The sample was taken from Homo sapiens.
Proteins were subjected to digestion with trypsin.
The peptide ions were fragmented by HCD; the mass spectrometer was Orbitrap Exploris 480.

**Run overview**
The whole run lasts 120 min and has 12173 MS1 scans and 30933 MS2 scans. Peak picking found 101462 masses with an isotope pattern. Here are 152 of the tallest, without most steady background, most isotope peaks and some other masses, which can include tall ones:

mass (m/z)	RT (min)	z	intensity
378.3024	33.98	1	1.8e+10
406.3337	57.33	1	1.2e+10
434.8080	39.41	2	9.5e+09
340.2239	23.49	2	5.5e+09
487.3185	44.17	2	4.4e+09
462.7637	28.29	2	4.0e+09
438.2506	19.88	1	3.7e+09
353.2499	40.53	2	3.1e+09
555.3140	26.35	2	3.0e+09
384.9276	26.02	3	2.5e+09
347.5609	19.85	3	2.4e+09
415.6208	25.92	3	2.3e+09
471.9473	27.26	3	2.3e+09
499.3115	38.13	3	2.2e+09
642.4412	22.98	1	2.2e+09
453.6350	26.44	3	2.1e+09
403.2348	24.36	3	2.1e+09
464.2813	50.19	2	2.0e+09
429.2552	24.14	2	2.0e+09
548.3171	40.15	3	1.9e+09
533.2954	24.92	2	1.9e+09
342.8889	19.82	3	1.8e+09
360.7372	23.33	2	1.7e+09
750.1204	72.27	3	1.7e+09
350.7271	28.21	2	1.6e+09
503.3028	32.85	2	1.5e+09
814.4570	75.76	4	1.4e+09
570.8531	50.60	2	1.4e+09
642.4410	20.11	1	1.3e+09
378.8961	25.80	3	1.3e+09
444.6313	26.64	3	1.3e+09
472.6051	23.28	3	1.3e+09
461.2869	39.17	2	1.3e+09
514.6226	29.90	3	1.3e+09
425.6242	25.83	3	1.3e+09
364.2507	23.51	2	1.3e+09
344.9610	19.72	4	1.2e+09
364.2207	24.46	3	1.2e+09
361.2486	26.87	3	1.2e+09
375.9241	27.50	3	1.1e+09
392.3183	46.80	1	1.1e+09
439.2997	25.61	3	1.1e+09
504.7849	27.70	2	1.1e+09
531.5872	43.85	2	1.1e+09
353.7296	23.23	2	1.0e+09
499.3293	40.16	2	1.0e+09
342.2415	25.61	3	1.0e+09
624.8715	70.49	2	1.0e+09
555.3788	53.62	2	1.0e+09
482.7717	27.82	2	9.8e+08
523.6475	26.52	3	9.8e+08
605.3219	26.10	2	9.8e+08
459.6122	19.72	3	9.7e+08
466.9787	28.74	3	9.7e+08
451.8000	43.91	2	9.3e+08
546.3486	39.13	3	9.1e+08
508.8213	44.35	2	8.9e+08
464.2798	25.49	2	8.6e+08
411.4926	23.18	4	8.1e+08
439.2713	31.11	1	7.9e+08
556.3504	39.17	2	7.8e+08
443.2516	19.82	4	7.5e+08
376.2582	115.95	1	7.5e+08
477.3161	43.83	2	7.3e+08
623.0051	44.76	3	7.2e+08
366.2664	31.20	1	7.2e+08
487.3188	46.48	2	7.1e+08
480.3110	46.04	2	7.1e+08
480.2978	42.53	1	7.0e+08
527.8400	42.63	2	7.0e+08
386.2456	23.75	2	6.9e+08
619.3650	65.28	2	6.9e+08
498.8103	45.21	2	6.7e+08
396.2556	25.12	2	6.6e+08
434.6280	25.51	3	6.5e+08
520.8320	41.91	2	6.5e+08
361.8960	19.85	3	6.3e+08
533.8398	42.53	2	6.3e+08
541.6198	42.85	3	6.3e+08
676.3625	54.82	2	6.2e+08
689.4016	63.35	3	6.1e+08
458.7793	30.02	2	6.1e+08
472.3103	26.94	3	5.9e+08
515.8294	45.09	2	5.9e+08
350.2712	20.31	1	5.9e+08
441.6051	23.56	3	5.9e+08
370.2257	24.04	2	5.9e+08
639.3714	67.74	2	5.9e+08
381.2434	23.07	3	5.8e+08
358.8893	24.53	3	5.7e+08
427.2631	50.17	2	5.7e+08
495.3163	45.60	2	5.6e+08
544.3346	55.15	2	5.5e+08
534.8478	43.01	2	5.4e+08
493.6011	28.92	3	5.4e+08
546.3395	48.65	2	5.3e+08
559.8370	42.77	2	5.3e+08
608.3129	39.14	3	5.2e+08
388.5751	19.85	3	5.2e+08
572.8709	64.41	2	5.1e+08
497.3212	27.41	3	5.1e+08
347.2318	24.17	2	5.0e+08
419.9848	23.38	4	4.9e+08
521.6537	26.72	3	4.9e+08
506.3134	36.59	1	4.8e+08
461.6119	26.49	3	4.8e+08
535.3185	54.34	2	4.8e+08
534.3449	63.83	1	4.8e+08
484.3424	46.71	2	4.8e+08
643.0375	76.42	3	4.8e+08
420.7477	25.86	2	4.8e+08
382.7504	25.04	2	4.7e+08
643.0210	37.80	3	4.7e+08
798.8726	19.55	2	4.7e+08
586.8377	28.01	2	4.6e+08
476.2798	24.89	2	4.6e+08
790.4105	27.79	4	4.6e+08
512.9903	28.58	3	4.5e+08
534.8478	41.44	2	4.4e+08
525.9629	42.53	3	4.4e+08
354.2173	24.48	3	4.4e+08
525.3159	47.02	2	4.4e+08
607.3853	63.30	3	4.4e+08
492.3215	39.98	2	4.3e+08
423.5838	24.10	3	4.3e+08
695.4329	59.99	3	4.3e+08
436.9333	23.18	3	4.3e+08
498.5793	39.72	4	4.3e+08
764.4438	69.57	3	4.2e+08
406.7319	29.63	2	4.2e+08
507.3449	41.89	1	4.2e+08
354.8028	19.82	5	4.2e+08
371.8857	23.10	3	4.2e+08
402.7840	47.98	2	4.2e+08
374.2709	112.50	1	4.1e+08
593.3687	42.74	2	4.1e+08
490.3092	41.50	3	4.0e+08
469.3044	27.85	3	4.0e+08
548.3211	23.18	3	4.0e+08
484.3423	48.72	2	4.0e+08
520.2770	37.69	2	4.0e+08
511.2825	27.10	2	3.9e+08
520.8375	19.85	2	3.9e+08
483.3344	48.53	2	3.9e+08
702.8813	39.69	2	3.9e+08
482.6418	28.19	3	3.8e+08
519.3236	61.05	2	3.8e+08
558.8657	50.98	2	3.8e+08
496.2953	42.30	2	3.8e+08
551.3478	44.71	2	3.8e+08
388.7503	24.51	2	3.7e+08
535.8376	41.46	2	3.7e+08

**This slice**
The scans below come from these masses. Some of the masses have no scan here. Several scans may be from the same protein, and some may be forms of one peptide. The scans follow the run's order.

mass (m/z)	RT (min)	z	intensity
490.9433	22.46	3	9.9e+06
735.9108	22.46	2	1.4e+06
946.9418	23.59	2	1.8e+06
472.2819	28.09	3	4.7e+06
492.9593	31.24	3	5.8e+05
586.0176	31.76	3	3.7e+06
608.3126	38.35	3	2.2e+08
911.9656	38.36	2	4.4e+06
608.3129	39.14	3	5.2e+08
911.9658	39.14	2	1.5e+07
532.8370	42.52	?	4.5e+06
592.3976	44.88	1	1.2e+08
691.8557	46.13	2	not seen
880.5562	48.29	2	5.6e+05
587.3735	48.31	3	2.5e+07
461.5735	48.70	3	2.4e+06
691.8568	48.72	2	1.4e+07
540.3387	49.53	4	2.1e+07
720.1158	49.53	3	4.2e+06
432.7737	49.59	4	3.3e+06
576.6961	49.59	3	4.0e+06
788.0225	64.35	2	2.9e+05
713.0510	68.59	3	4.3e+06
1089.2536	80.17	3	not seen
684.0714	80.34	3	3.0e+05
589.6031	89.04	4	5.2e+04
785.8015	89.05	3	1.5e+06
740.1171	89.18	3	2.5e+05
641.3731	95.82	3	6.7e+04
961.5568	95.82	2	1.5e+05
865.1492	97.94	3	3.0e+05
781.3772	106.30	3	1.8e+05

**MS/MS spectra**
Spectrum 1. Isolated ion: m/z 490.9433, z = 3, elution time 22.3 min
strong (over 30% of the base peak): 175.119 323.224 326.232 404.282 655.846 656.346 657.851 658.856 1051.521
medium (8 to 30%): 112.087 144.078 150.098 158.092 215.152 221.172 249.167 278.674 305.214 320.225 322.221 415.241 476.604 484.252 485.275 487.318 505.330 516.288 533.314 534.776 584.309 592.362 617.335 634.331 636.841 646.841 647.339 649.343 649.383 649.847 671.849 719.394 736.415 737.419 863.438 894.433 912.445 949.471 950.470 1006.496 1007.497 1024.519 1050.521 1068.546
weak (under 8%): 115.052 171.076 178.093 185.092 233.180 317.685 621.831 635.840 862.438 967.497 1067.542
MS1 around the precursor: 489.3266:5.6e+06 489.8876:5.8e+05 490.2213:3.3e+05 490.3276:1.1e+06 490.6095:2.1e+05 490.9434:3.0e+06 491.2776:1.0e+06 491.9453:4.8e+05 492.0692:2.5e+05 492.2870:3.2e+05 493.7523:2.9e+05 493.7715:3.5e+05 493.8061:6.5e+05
Candidate peptides: {"[+304.2071]-VTSGSTTTTRR": "firm, 99%"}
Source protein: Fibrinogen alpha chain (FGA, P02671)
Interpreted peaks:
y1: 175.119
y4: 533.314
y5^2: 317.685
y10: 1067.542
b1: 404.282
b2: 505.330
b3: 592.362
b4: 649.383
b5: 736.415
y1-NH3: 158.092
y3-NH3: 415.241
y4-NH3: 516.288
y5-NH3: 617.335
y8-NH3: 862.438
y9-NH3: 949.471
y10-NH3: 1050.521
b2-H2O: 487.318
Imm-R-NH3: 112.087
intact tag: 305.214

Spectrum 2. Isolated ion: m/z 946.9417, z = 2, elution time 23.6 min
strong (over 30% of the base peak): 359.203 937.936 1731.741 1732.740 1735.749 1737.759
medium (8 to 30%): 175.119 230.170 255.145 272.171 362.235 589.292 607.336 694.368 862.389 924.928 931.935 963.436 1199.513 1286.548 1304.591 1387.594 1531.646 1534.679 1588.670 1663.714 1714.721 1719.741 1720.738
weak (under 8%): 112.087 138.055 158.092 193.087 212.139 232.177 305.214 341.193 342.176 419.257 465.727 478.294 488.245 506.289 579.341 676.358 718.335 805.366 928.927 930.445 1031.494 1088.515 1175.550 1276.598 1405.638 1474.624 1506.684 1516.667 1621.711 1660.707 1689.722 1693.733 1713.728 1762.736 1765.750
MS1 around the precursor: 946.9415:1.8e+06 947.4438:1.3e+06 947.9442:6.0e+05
Candidate peptides: no confident match

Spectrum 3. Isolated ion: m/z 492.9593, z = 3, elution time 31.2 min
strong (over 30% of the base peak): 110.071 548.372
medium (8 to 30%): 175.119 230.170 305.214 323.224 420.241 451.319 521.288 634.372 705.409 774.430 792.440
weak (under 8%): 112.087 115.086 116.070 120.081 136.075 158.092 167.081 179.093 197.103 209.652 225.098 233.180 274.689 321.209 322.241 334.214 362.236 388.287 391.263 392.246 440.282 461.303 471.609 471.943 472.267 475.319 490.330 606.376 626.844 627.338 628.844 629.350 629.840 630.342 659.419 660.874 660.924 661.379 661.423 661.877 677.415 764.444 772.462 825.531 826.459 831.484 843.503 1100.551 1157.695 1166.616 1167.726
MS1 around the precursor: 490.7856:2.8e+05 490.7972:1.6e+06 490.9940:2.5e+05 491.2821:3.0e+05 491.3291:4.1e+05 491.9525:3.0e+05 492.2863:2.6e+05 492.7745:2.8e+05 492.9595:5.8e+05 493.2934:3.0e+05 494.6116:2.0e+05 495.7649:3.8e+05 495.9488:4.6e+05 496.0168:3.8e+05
Candidate peptides: {"[+304.2071]-DTIASHPK[+304.2071]": "firm, 99%"}
Source protein: Ras GTPase-activating protein 4 (RASA4, O43374) (or a close relative)
Interpreted peaks:
y1: 451.319
y2: 548.372
y2^2: 274.689
y4: 772.462
y5: 843.503
b1: 420.241
b2: 521.288
b3: 634.372
b4: 705.409
b5: 792.440
b5-H2O: 774.430
a1: 392.246
a3: 606.376
a4: 677.415
a5: 764.444
internal SH-CO: 197.103
internal SH: 225.098
Imm-H: 110.071
intact tag: 305.214

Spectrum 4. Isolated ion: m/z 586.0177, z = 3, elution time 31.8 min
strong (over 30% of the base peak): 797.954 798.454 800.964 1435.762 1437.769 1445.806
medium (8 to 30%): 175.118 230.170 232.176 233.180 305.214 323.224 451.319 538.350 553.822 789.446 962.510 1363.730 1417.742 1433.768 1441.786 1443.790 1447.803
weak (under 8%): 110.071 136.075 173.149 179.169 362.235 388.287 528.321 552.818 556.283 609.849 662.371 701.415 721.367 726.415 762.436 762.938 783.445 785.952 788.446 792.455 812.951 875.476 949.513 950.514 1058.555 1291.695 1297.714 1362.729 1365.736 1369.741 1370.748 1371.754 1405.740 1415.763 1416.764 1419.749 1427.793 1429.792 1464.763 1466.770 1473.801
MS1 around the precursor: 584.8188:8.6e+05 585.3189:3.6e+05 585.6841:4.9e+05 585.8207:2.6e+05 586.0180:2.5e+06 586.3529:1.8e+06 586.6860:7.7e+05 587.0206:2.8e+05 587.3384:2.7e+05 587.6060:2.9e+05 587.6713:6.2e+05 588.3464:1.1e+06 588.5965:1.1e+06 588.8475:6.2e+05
Candidate peptides: {"[+304.2071]-GK[+304.2071]SSSYSK[+304.2071]": "good, 90%"}
Source protein: Fibrinogen alpha chain (FGA, P02671)
Interpreted peaks:
y1: 451.319
y2: 538.350
y3: 701.415
y4: 788.446
y5: 875.476
y6: 962.510
b1: 362.235
b5^2: 528.321
b6^2: 609.849
Imm-Y: 136.075
intact tag: 305.214

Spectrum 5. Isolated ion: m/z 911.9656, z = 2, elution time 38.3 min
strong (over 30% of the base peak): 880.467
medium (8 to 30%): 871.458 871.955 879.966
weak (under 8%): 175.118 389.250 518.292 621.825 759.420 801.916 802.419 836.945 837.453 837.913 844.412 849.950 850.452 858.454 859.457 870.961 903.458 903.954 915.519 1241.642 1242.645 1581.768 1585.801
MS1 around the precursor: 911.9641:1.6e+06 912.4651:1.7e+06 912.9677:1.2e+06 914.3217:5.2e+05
Candidate peptides: {"[+304.2071]-M[+15.9949]ELERPGGN[+0.9840]EITR": "good, 85%", "something unlisted": "speculative, 15%"}
Source protein: Fibrinogen alpha chain (FGA, P02671)
Interpreted peaks:
y1: 175.118
y3: 389.250
y4: 518.292
y8: 844.412
y11: 1242.645
y11^2: 621.825
b4-CH4SO: 759.420
b5-CH4SO: 915.519
b9-CH4SO: 1241.642
precursor-CH4SO^2: 879.966
precursor-NH3^2: 903.458
precursor-NH3^2 M+1: 903.954

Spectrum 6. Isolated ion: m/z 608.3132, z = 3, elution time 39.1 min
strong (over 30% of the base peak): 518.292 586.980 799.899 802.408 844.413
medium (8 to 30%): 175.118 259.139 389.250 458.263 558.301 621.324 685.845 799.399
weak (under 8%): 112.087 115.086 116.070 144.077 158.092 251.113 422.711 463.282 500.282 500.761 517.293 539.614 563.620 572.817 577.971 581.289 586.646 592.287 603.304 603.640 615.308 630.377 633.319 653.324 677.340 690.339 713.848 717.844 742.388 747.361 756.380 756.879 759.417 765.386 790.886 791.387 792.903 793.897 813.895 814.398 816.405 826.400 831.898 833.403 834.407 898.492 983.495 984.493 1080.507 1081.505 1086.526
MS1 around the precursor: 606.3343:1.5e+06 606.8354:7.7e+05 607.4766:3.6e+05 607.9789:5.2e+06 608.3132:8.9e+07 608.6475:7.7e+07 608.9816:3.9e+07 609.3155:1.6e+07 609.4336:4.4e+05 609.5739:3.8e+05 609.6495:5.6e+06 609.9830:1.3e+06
The same neutral mass as scan 5, in a different charge state. Shared peaks include that scan's y1, y3, y4 and y8.
Candidate peptides: {"[+304.2071]-M[+15.9949]ELERPGGN[+0.9840]EITR": "firm, 99%"}
Source protein: Fibrinogen alpha chain (FGA, P02671)
Interpreted peaks:
y1: 175.118
y3: 389.250
y4: 518.292
y5: 633.319
y6: 690.339
y7: 747.361
y8: 844.413
y8^2: 422.711
y9^2: 500.761
b2: 581.289
b9^2: 653.324
b10^2: 717.844
y1-NH3: 158.092
y2-NH3: 259.139
y4-H2O: 500.282
y5-H2O: 615.308
y8-H2O: 826.400
y9-NH3: 983.495
y12-H2O^2: 677.340
b2-CH4SO: 517.293
b3-CH4SO: 630.377
b4-CH4SO: 759.417
b11-H2O^2: 765.386
precursor-CH4SO^3: 586.980
Imm-R-NH3: 112.087
y9-NH3 M+1: 984.493

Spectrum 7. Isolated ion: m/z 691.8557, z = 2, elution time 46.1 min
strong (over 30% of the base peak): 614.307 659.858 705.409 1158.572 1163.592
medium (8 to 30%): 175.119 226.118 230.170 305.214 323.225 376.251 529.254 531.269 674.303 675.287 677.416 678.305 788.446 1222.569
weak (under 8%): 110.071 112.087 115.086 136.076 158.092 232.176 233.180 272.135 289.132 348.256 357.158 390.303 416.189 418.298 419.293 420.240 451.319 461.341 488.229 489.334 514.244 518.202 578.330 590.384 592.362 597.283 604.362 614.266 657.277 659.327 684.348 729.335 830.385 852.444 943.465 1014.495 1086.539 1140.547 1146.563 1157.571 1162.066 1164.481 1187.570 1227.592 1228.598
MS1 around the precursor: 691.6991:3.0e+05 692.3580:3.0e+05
Candidate peptides: {"[+304.2071]-ALTDM[+15.9949]PQMR": "firm, 99%"}
Source protein: Fibrinogen alpha chain (FGA, P02671)
Interpreted peaks:
y1: 175.119
y4: 531.269
y5: 678.305
b1: 376.251
b2: 489.334
b3: 590.384
b4: 705.409
b5: 852.444
y1-NH3: 158.092
y2-NH3: 289.132
y4-NH3: 514.244
y5-CH4SO: 614.307
y6-CH4SO: 729.335
y7-CH4SO: 830.385
y8-CH4SO: 943.465
b5-CH4SO: 788.446
a1: 348.256
a2: 461.341
a4: 677.416
precursor-CH4SO^2: 659.858
Imm-R-NH3: 112.087
intact tag: 305.214

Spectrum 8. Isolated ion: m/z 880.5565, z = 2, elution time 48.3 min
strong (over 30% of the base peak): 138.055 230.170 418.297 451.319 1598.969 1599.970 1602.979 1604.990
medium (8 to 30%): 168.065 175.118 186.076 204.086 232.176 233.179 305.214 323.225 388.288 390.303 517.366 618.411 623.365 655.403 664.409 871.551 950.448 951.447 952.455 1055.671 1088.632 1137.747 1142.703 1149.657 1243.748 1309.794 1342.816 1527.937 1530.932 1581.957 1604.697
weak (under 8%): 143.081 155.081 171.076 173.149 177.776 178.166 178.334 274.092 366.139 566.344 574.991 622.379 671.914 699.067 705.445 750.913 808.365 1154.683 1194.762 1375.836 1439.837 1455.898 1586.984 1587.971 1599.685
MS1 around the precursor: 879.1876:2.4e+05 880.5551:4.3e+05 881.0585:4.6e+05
Candidate peptides: {"[+304.2071]-LVTSK[+304.2071]GDK[+304.2071]": "firm, 99%"}
Source protein: Fibrinogen alpha chain (FGA, P02671)
Interpreted peaks:
y1: 451.319
y2: 566.344
y3: 623.365
y4: 1055.671
y5: 1142.703
y6: 1243.748
y6^2: 622.379
y7: 1342.816
y7^2: 671.914
b1: 418.297
b2: 517.366
b3: 618.411
b4: 705.445
b5: 1137.747
b6: 1194.762
b7: 1309.794
b7^2: 655.403
a1: 390.303
precursor-H2O^2: 871.551
intact tag: 305.214

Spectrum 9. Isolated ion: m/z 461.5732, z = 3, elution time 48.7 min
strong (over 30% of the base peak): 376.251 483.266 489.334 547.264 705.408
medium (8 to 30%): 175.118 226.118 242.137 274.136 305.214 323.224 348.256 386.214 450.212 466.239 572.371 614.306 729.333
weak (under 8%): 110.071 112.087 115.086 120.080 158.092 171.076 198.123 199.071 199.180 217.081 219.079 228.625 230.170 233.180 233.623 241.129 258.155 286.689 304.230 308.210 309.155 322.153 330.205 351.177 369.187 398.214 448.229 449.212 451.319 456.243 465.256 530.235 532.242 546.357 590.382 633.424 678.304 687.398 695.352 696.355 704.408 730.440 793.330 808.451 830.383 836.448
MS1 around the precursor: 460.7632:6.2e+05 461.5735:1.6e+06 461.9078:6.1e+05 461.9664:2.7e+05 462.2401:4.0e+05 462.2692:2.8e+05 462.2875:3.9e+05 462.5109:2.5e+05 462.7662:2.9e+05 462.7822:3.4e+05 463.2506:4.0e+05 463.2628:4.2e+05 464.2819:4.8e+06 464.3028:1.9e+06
The same neutral mass as scan 7, at another charge, but 3 min later. A modification may sit on another residue here, which would move the fragments between the two sites. Recurring here: that scan's b1, b2, b3, b4, y1 and y5.
Candidate peptides: {"[+304.2071]-ALTDMPQM[+15.9949]R": "firm, 99%"}
Source protein: Fibrinogen alpha chain (FGA, P02671)
Interpreted peaks:
y1: 175.118
y2: 322.153
y3: 450.212
y4: 547.264
y4^2: 274.136
y5: 678.304
y6: 793.330
b1: 376.251
b2: 489.334
b3: 590.382
b4: 705.408
b5: 836.448
y1-NH3: 158.092
y2-CH4SO: 258.155
y3-CH4SO: 386.214
y4-CH4SO: 483.266
y4-NH3: 530.235
y4-CH4SO^2: 242.137
y5-CH4SO: 614.306
y6-CH4SO: 729.333
y7-CH4SO: 830.383
b3-H2O: 572.371
b4-H2O: 687.398
a1: 348.256
a5: 808.451
internal PQ-CO: 198.123
internal TD-H2O: 199.071
internal TD: 217.081
internal PQ: 226.118
Imm-R-NH3: 112.087
intact tag: 305.214

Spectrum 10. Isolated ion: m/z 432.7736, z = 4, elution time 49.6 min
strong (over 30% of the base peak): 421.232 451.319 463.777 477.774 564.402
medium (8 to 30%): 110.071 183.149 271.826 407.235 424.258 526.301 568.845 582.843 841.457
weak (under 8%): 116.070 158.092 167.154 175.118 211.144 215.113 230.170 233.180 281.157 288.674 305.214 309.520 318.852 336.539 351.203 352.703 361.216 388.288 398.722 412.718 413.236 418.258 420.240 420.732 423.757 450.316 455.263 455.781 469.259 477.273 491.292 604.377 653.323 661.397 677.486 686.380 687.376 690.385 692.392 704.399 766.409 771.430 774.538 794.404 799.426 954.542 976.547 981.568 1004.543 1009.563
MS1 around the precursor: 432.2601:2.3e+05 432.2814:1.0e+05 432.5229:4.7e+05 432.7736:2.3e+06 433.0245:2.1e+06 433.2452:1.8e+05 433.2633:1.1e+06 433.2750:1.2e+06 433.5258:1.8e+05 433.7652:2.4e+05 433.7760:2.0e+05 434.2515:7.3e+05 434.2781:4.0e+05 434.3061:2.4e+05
Candidate peptides: {"[+304.2071]-DRQHLPLIK[+304.2071]": "firm, 99%"}
Source protein: Fibrinogen alpha chain (FGA, P02671)
Interpreted peaks:
y1: 451.319
y2: 564.402
y3: 677.486
y4: 774.538
b1: 420.240
b2^2: 288.674
b3: 704.399
b3^2: 352.703
b4: 841.457
b4^2: 421.232
b4^3: 281.157
b5: 954.542
b5^2: 477.774
b5^3: 318.852
b6^2: 526.301
b6^3: 351.203
b7^2: 582.843
b3-NH3: 687.376
b4-NH3^2: 412.718
b5-NH3^2: 469.259
internal LP-CO: 183.149
internal LP: 211.144
Imm-H: 110.071
intact tag: 305.214

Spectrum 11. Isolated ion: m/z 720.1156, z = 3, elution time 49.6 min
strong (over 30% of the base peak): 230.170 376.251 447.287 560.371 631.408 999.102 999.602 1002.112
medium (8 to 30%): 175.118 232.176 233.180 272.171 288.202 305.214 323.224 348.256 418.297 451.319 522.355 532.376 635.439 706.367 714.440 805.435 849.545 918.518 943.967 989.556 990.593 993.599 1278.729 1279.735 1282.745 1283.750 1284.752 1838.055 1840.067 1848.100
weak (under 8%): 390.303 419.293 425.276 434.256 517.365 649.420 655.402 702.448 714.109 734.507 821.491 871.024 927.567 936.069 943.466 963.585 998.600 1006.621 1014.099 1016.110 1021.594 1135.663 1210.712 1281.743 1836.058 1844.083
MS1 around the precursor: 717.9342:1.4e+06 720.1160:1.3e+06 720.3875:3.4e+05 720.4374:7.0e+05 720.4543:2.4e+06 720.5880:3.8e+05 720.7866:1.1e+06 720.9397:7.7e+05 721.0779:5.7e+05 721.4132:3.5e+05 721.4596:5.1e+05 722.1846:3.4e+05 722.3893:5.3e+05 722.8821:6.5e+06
Against scan 8, the neutral mass is about 398.23 Da heavier. Shared peaks include scan 8's b1, b2 and b7^2. Shifted by that mass, divided by the ion's charge: that scan's y1 to 849.545 (y4 here), y3 to 1021.594 (y6 here), y6^2 to 821.491 (y9^2 here), y7^2 to 871.024 (y10^2 here).
Candidate peptides: {"[+304.2071]-LVTSK[+304.2071]GDK[+304.2071]ELR": "firm, 99%"}
Source protein: Fibrinogen alpha chain (FGA, P02671)
Interpreted peaks:
y1: 175.118
y2: 288.202
y4: 849.545
y4^2: 425.276
y6: 1021.594
y9^2: 821.491
y10^2: 871.024
b1: 418.297
b2: 517.365
b7^2: 655.402
b9^2: 936.069
b5-H2O^2: 560.371
b9-NH3^2: 927.567
a1: 390.303
precursor-H2O^3: 714.109
precursor-NH3^3: 714.440
intact tag: 305.214

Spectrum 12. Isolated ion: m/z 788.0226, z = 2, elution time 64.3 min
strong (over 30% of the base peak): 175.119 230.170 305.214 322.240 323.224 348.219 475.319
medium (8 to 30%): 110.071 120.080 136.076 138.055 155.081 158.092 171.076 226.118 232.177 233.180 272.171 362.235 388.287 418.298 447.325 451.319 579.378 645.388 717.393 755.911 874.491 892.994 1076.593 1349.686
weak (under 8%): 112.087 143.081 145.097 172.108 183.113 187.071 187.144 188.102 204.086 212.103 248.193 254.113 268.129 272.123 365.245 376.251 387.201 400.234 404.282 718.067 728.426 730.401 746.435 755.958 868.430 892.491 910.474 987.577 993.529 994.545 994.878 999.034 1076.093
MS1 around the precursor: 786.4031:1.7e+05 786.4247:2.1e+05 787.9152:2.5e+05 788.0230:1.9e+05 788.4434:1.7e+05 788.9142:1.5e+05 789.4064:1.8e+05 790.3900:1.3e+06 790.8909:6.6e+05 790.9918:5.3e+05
Candidate peptides: none found

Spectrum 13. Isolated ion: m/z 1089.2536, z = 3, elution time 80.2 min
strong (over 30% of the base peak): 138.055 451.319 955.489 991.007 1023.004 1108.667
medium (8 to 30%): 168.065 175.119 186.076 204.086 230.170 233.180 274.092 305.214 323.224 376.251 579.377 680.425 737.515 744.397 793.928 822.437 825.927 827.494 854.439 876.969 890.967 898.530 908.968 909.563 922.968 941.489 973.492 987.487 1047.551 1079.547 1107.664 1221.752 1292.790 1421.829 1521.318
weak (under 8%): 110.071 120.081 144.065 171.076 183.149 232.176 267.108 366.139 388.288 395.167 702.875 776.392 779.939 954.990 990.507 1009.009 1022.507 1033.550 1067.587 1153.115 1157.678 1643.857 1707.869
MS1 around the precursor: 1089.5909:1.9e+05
Candidate peptides: {"[+304.2071]-K[+304.2071]GDTFSC[+57.0215]M[+15.9949]VGHEALPLAFTQK[+304.2071]": "firm, 99%"}
Source protein: Immunoglobulin heavy constant alpha 1 (IGHA1, P01876)
Interpreted peaks:
y1: 451.319
y2: 579.377
y3: 680.425
y4: 827.494
y5: 898.530
y7: 1108.667
y8: 1221.752
y9: 1292.790
y10: 1421.829
b1: 737.515
b3: 909.563
b5: 1157.678
b7^2: 702.875
b8^2: 776.392
b9^2: 825.927
b10: 1707.869
b10^2: 854.439
b11^2: 922.968
b12^2: 987.487
b13^2: 1023.004
b14^2: 1079.547
internal HE: 267.108
internal GHEA: 395.167
Imm-H: 110.071
Imm-F: 120.081
intact tag: 305.214

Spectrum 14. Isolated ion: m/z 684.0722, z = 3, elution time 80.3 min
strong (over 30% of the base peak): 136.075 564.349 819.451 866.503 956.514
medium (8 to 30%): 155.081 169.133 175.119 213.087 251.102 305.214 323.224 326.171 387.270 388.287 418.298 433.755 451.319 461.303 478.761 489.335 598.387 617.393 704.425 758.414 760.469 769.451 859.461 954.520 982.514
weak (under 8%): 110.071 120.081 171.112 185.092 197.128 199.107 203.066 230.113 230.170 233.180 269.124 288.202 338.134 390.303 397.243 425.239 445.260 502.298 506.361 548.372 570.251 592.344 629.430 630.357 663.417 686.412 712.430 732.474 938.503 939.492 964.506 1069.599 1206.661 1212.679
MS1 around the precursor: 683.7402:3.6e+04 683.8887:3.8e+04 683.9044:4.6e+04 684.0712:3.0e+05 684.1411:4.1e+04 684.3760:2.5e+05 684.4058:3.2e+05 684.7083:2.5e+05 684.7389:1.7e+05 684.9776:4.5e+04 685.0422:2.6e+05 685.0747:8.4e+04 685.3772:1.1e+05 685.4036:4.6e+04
Candidate peptides: {"MK[+304.2071]PVPDLVPGNFK[+304.2071]": "firm, 99%"}
Source protein: Fibrinogen alpha chain (FGA, P02671)
Interpreted peaks:
y1: 451.319
y2: 598.387
y3: 712.430
y4: 769.451
y5: 866.503
y5^2: 433.755
b2: 564.349
b4: 760.469
y5-NH3^2: 425.239
a4: 732.474
internal PGN: 269.124
internal PDL: 326.171
internal K[+304.2071]PV: 629.430
Imm-F: 120.081
intact tag: 305.214

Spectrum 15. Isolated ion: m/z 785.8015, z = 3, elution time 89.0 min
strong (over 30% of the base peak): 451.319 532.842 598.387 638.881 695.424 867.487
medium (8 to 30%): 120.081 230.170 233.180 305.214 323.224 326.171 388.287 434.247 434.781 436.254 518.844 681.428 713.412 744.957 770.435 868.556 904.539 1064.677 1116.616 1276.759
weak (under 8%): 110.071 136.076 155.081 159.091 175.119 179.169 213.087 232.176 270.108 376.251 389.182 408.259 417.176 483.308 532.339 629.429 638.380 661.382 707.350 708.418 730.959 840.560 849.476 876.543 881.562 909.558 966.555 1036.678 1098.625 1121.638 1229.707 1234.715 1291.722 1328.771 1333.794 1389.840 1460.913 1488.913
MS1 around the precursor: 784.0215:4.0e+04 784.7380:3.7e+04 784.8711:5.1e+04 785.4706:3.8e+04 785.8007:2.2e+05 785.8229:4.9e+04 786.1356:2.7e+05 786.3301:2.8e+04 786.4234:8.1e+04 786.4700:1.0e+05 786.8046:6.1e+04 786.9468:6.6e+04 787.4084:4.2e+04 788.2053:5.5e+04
Candidate peptides: {"[+304.2071]-MK[+304.2071]PVPDLVPGN[+0.9840]FK[+304.2071]": "firm, 99%"}
Source protein: Fibrinogen alpha chain (FGA, P02671)
Interpreted peaks:
y1: 451.319
y2: 598.387
y3: 713.412
y4: 770.435
y5: 867.487
y5^2: 434.247
y6: 966.555
y9: 1291.722
b1: 436.254
b2: 868.556
b2^2: 434.781
b3^2: 483.308
b4: 1064.677
b4^2: 532.842
b6: 1276.759
b6^2: 638.881
b7: 1389.840
b7^2: 695.424
b8: 1488.913
b8^2: 744.957
a1: 408.259
a2: 840.560
a4: 1036.678
a8: 1460.913
internal PG: 155.081
internal PD: 213.087
internal PGN[+0.9840]: 270.108
internal PDL: 326.171
internal PGN[+0.9840]F: 417.176
internal K[+304.2071]PV: 629.429
Imm-F: 120.081
intact tag: 305.214

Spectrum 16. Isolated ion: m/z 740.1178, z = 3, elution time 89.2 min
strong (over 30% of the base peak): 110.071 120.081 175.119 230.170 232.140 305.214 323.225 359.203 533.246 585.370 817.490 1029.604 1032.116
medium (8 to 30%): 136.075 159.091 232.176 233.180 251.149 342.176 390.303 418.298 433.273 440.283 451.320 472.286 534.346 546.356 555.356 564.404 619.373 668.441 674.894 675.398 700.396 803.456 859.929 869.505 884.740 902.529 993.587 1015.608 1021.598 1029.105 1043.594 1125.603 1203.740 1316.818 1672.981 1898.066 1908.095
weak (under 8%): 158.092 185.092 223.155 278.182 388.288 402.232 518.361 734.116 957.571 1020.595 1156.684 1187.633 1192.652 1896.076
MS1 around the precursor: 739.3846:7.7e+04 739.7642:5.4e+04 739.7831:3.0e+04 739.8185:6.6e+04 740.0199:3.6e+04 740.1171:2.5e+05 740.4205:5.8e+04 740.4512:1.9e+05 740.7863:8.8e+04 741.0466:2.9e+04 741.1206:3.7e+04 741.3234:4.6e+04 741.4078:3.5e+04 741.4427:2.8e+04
Candidate peptides: {"[+304.2071]-QLEQVIAK[+304.2071]DLLPSR": "firm, 99%"}
Source protein: Fibrinogen alpha chain (FGA, P02671)
Interpreted peaks:
y1: 175.119
y3: 359.203
y4: 472.286
y5: 585.370
y6: 700.396
y8: 1203.740
y9: 1316.818
y12: 1672.981
b1: 433.273
b2: 546.356
b3: 675.398
b4: 803.456
b5: 902.529
b6: 1015.608
b9^2: 817.490
y1-NH3: 158.092
y3-NH3: 342.176
a2: 518.361
precursor-H2O^3: 734.116
internal AK[+304.2071]D: 619.373
intact tag: 305.214

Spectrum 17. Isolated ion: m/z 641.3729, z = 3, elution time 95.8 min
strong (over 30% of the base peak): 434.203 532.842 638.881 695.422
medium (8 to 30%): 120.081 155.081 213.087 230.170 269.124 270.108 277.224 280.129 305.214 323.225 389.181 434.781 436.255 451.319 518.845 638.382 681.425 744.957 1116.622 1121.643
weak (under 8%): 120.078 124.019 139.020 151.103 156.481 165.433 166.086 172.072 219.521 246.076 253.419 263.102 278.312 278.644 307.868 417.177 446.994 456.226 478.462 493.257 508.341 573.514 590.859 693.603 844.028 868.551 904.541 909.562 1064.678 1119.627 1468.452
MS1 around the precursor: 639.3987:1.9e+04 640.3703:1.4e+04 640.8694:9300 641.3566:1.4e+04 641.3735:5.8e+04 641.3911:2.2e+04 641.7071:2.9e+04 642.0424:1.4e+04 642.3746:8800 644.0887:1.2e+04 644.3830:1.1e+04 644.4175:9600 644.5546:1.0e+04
Relative to scan 15, this peptide measures about 433.29 Da lighter. Recurring here: scan 15's b1, b2, b2^2, b4, b4^2, b6^2, b7^2 and b8^2. Moved by the same mass: scan 15's y3 to 280.129 (y2 here), y5 to 434.203 (y4 here).
Candidate peptides: {"[+304.2071]-MK[+304.2071]PVPDLVPGNF": "firm, 99%"}
Source protein: Fibrinogen alpha chain (FGA, P02671)
Interpreted peaks:
y1: 166.086
y2: 280.129
y4: 434.203
b1: 436.255
b2: 868.551
b2^2: 434.781
b4: 1064.678
b4^2: 532.842
b6^2: 638.881
b7^2: 695.422
b8^2: 744.957
y2-NH3: 263.102
y4-NH3: 417.177
internal PG: 155.081
internal GN: 172.072
internal PD: 213.087
internal PGN: 269.124
Imm-F: 120.081
intact tag: 305.214

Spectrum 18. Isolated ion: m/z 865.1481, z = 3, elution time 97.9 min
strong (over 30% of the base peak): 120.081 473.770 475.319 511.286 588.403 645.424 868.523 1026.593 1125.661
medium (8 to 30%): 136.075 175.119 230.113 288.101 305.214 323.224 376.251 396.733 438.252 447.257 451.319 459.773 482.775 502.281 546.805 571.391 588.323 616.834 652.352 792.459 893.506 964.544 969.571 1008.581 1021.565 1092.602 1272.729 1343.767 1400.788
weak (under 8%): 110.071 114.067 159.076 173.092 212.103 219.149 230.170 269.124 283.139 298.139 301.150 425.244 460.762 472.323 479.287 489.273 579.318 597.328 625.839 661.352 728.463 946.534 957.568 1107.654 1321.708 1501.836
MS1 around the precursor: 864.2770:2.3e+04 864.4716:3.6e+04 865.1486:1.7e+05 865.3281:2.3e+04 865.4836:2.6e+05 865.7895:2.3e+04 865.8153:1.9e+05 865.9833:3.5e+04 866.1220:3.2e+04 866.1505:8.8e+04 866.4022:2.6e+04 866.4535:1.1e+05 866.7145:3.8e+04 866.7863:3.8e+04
Candidate peptides: {"[+304.2071]-AVIGM[+15.9949]TAGATGAFVGTPAEVALIR": "firm, 99%"}
Source protein: Mitochondrial 2-oxoglutarate/malate carrier protein (SLC25A11, Q02978)
Interpreted peaks:
y1: 175.119
y4: 472.323
y5: 571.391
y8: 868.523
y9: 969.571
y10: 1026.593
y11: 1125.661
y12: 1272.729
y13: 1343.767
y14: 1400.788
y15: 1501.836
b1: 376.251
b2: 475.319
b3: 588.403
b4: 645.424
b5: 792.459
b6: 893.506
b7: 964.544
b8: 1021.565
b9: 1092.602
b12: 1321.708
y10-H2O: 1008.581
y11-H2O: 1107.654
b5-CH4SO: 728.463
b7-H2O: 946.534
b8-CH4SO: 957.568
internal TG: 159.076
internal TA: 173.092
internal TAG-H2O: 212.103
internal TAG: 230.113
internal PAE: 298.139
internal TAGA: 301.150
Imm-F: 120.081
intact tag: 305.214

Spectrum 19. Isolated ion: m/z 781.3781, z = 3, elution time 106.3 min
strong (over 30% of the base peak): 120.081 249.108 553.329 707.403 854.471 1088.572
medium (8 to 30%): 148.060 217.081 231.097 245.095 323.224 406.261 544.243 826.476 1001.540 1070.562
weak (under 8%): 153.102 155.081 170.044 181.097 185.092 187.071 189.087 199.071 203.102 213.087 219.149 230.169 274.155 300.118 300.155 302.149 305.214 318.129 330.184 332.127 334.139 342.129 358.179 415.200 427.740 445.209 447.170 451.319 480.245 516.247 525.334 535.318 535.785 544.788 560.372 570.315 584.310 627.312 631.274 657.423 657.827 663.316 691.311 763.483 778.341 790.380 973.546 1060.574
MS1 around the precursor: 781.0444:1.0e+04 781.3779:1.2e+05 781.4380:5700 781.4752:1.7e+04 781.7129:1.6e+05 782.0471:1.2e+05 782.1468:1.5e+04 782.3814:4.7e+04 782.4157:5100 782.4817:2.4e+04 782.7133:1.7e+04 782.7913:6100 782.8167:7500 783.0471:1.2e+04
Candidate peptides: {"[+304.2071]-TFPGFFSPM[+15.9949]LGEFVSETE": "fair, 65%", "[+304.2071]-TFPGFFSP[+15.9949]MLGEFVSETE": "speculative, 20%"}
Source protein: Fibrinogen alpha chain (FGA, P02671)
Interpreted peaks (top candidate):
y1: 148.060
y2: 249.108
b1: 406.261
b2: 553.329
b4: 707.403
b5: 854.471
b6: 1001.540
b7: 1088.572
y2-H2O: 231.097
y4-H2O: 447.170
b2-H2O: 535.318
b7-H2O: 1070.562
a2: 525.334
a5: 826.476
a6: 973.546
a7: 1060.574
internal PG: 155.081
internal SP: 185.092
internal GE: 187.071
internal SE-CO: 189.087
internal SE-H2O: 199.071
internal SE: 217.081
internal PM[+15.9949]: 245.095
internal SET-H2O: 300.118
internal LGE: 300.155
internal FPG: 302.149
internal SET: 318.129
internal SPM[+15.9949]: 332.127
internal GEF: 334.139
internal PM[+15.9949]L: 358.179
internal PM[+15.9949]LG: 415.200
internal SPM[+15.9949]L: 445.209
internal PM[+15.9949]LGE: 544.243
internal PM[+15.9949]LGEF: 691.311
Imm-F: 120.081
intact tag: 305.214

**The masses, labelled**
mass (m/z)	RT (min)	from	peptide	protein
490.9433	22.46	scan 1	[+304.2071]-VTSGSTTTTRR	FGA
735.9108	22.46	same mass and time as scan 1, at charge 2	[+304.2071]-VTSGSTTTTRR	FGA
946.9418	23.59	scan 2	not assigned	-
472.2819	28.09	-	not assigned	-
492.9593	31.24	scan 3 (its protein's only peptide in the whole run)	[+304.2071]-DTIASHPK[+304.2071]	RASA4 (or a close relative) (rests on one peptide)
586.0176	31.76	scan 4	[+304.2071]-GK[+304.2071]SSSYSK[+304.2071]	FGA
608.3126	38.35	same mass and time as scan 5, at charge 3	[+304.2071]-M[+15.9949]ELERPGGN[+0.9840]EITR	FGA
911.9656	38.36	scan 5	[+304.2071]-M[+15.9949]ELERPGGN[+0.9840]EITR	FGA
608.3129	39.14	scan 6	[+304.2071]-M[+15.9949]ELERPGGN[+0.9840]EITR	FGA
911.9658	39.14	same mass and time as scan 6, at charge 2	[+304.2071]-M[+15.9949]ELERPGGN[+0.9840]EITR	FGA
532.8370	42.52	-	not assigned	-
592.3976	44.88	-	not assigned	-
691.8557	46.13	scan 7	[+304.2071]-ALTDM[+15.9949]PQMR	FGA
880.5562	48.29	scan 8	[+304.2071]-LVTSK[+304.2071]GDK[+304.2071]	FGA
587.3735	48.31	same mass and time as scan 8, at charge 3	[+304.2071]-LVTSK[+304.2071]GDK[+304.2071]	FGA
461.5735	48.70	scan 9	[+304.2071]-ALTDMPQM[+15.9949]R	FGA
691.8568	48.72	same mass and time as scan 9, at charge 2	[+304.2071]-ALTDMPQM[+15.9949]R	FGA
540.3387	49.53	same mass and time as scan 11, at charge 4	[+304.2071]-LVTSK[+304.2071]GDK[+304.2071]ELR	FGA
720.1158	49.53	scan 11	[+304.2071]-LVTSK[+304.2071]GDK[+304.2071]ELR	FGA
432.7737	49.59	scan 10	[+304.2071]-DRQHLPLIK[+304.2071]	FGA
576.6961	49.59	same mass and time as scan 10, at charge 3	[+304.2071]-DRQHLPLIK[+304.2071]	FGA
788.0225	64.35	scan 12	not assigned	-
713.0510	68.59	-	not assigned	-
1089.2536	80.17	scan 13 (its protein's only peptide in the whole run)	[+304.2071]-K[+304.2071]GDTFSC[+57.0215]M[+15.9949]VGHEALPLAFTQK[+304.2071]	IGHA1 (rests on one peptide)
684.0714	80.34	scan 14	MK[+304.2071]PVPDLVPGNFK[+304.2071]	FGA
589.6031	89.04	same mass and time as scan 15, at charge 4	[+304.2071]-MK[+304.2071]PVPDLVPGN[+0.9840]FK[+304.2071]	FGA
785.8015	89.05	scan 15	[+304.2071]-MK[+304.2071]PVPDLVPGN[+0.9840]FK[+304.2071]	FGA
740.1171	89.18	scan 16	[+304.2071]-QLEQVIAK[+304.2071]DLLPSR	FGA
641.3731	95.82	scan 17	[+304.2071]-MK[+304.2071]PVPDLVPGNF	FGA
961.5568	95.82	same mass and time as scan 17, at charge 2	[+304.2071]-MK[+304.2071]PVPDLVPGNF	FGA
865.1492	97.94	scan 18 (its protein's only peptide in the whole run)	[+304.2071]-AVIGM[+15.9949]TAGATGAFVGTPAEVALIR	SLC25A11 (rests on one peptide)
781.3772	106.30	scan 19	[+304.2071]-TFPGFFSPM[+15.9949]LGEFVSETE (site uncertain)	FGA

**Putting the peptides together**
- Scans 1, 4, 5, 6, 7, 8, 9, 10, 11, 14, 15, 16, 17 and 19: 11 peptides of Fibrinogen alpha chain (FGA, P02671). These scans cover residues 203-238, 250-271, 433-443, 449-459, 528-545 and 574-581 of its 866 residues.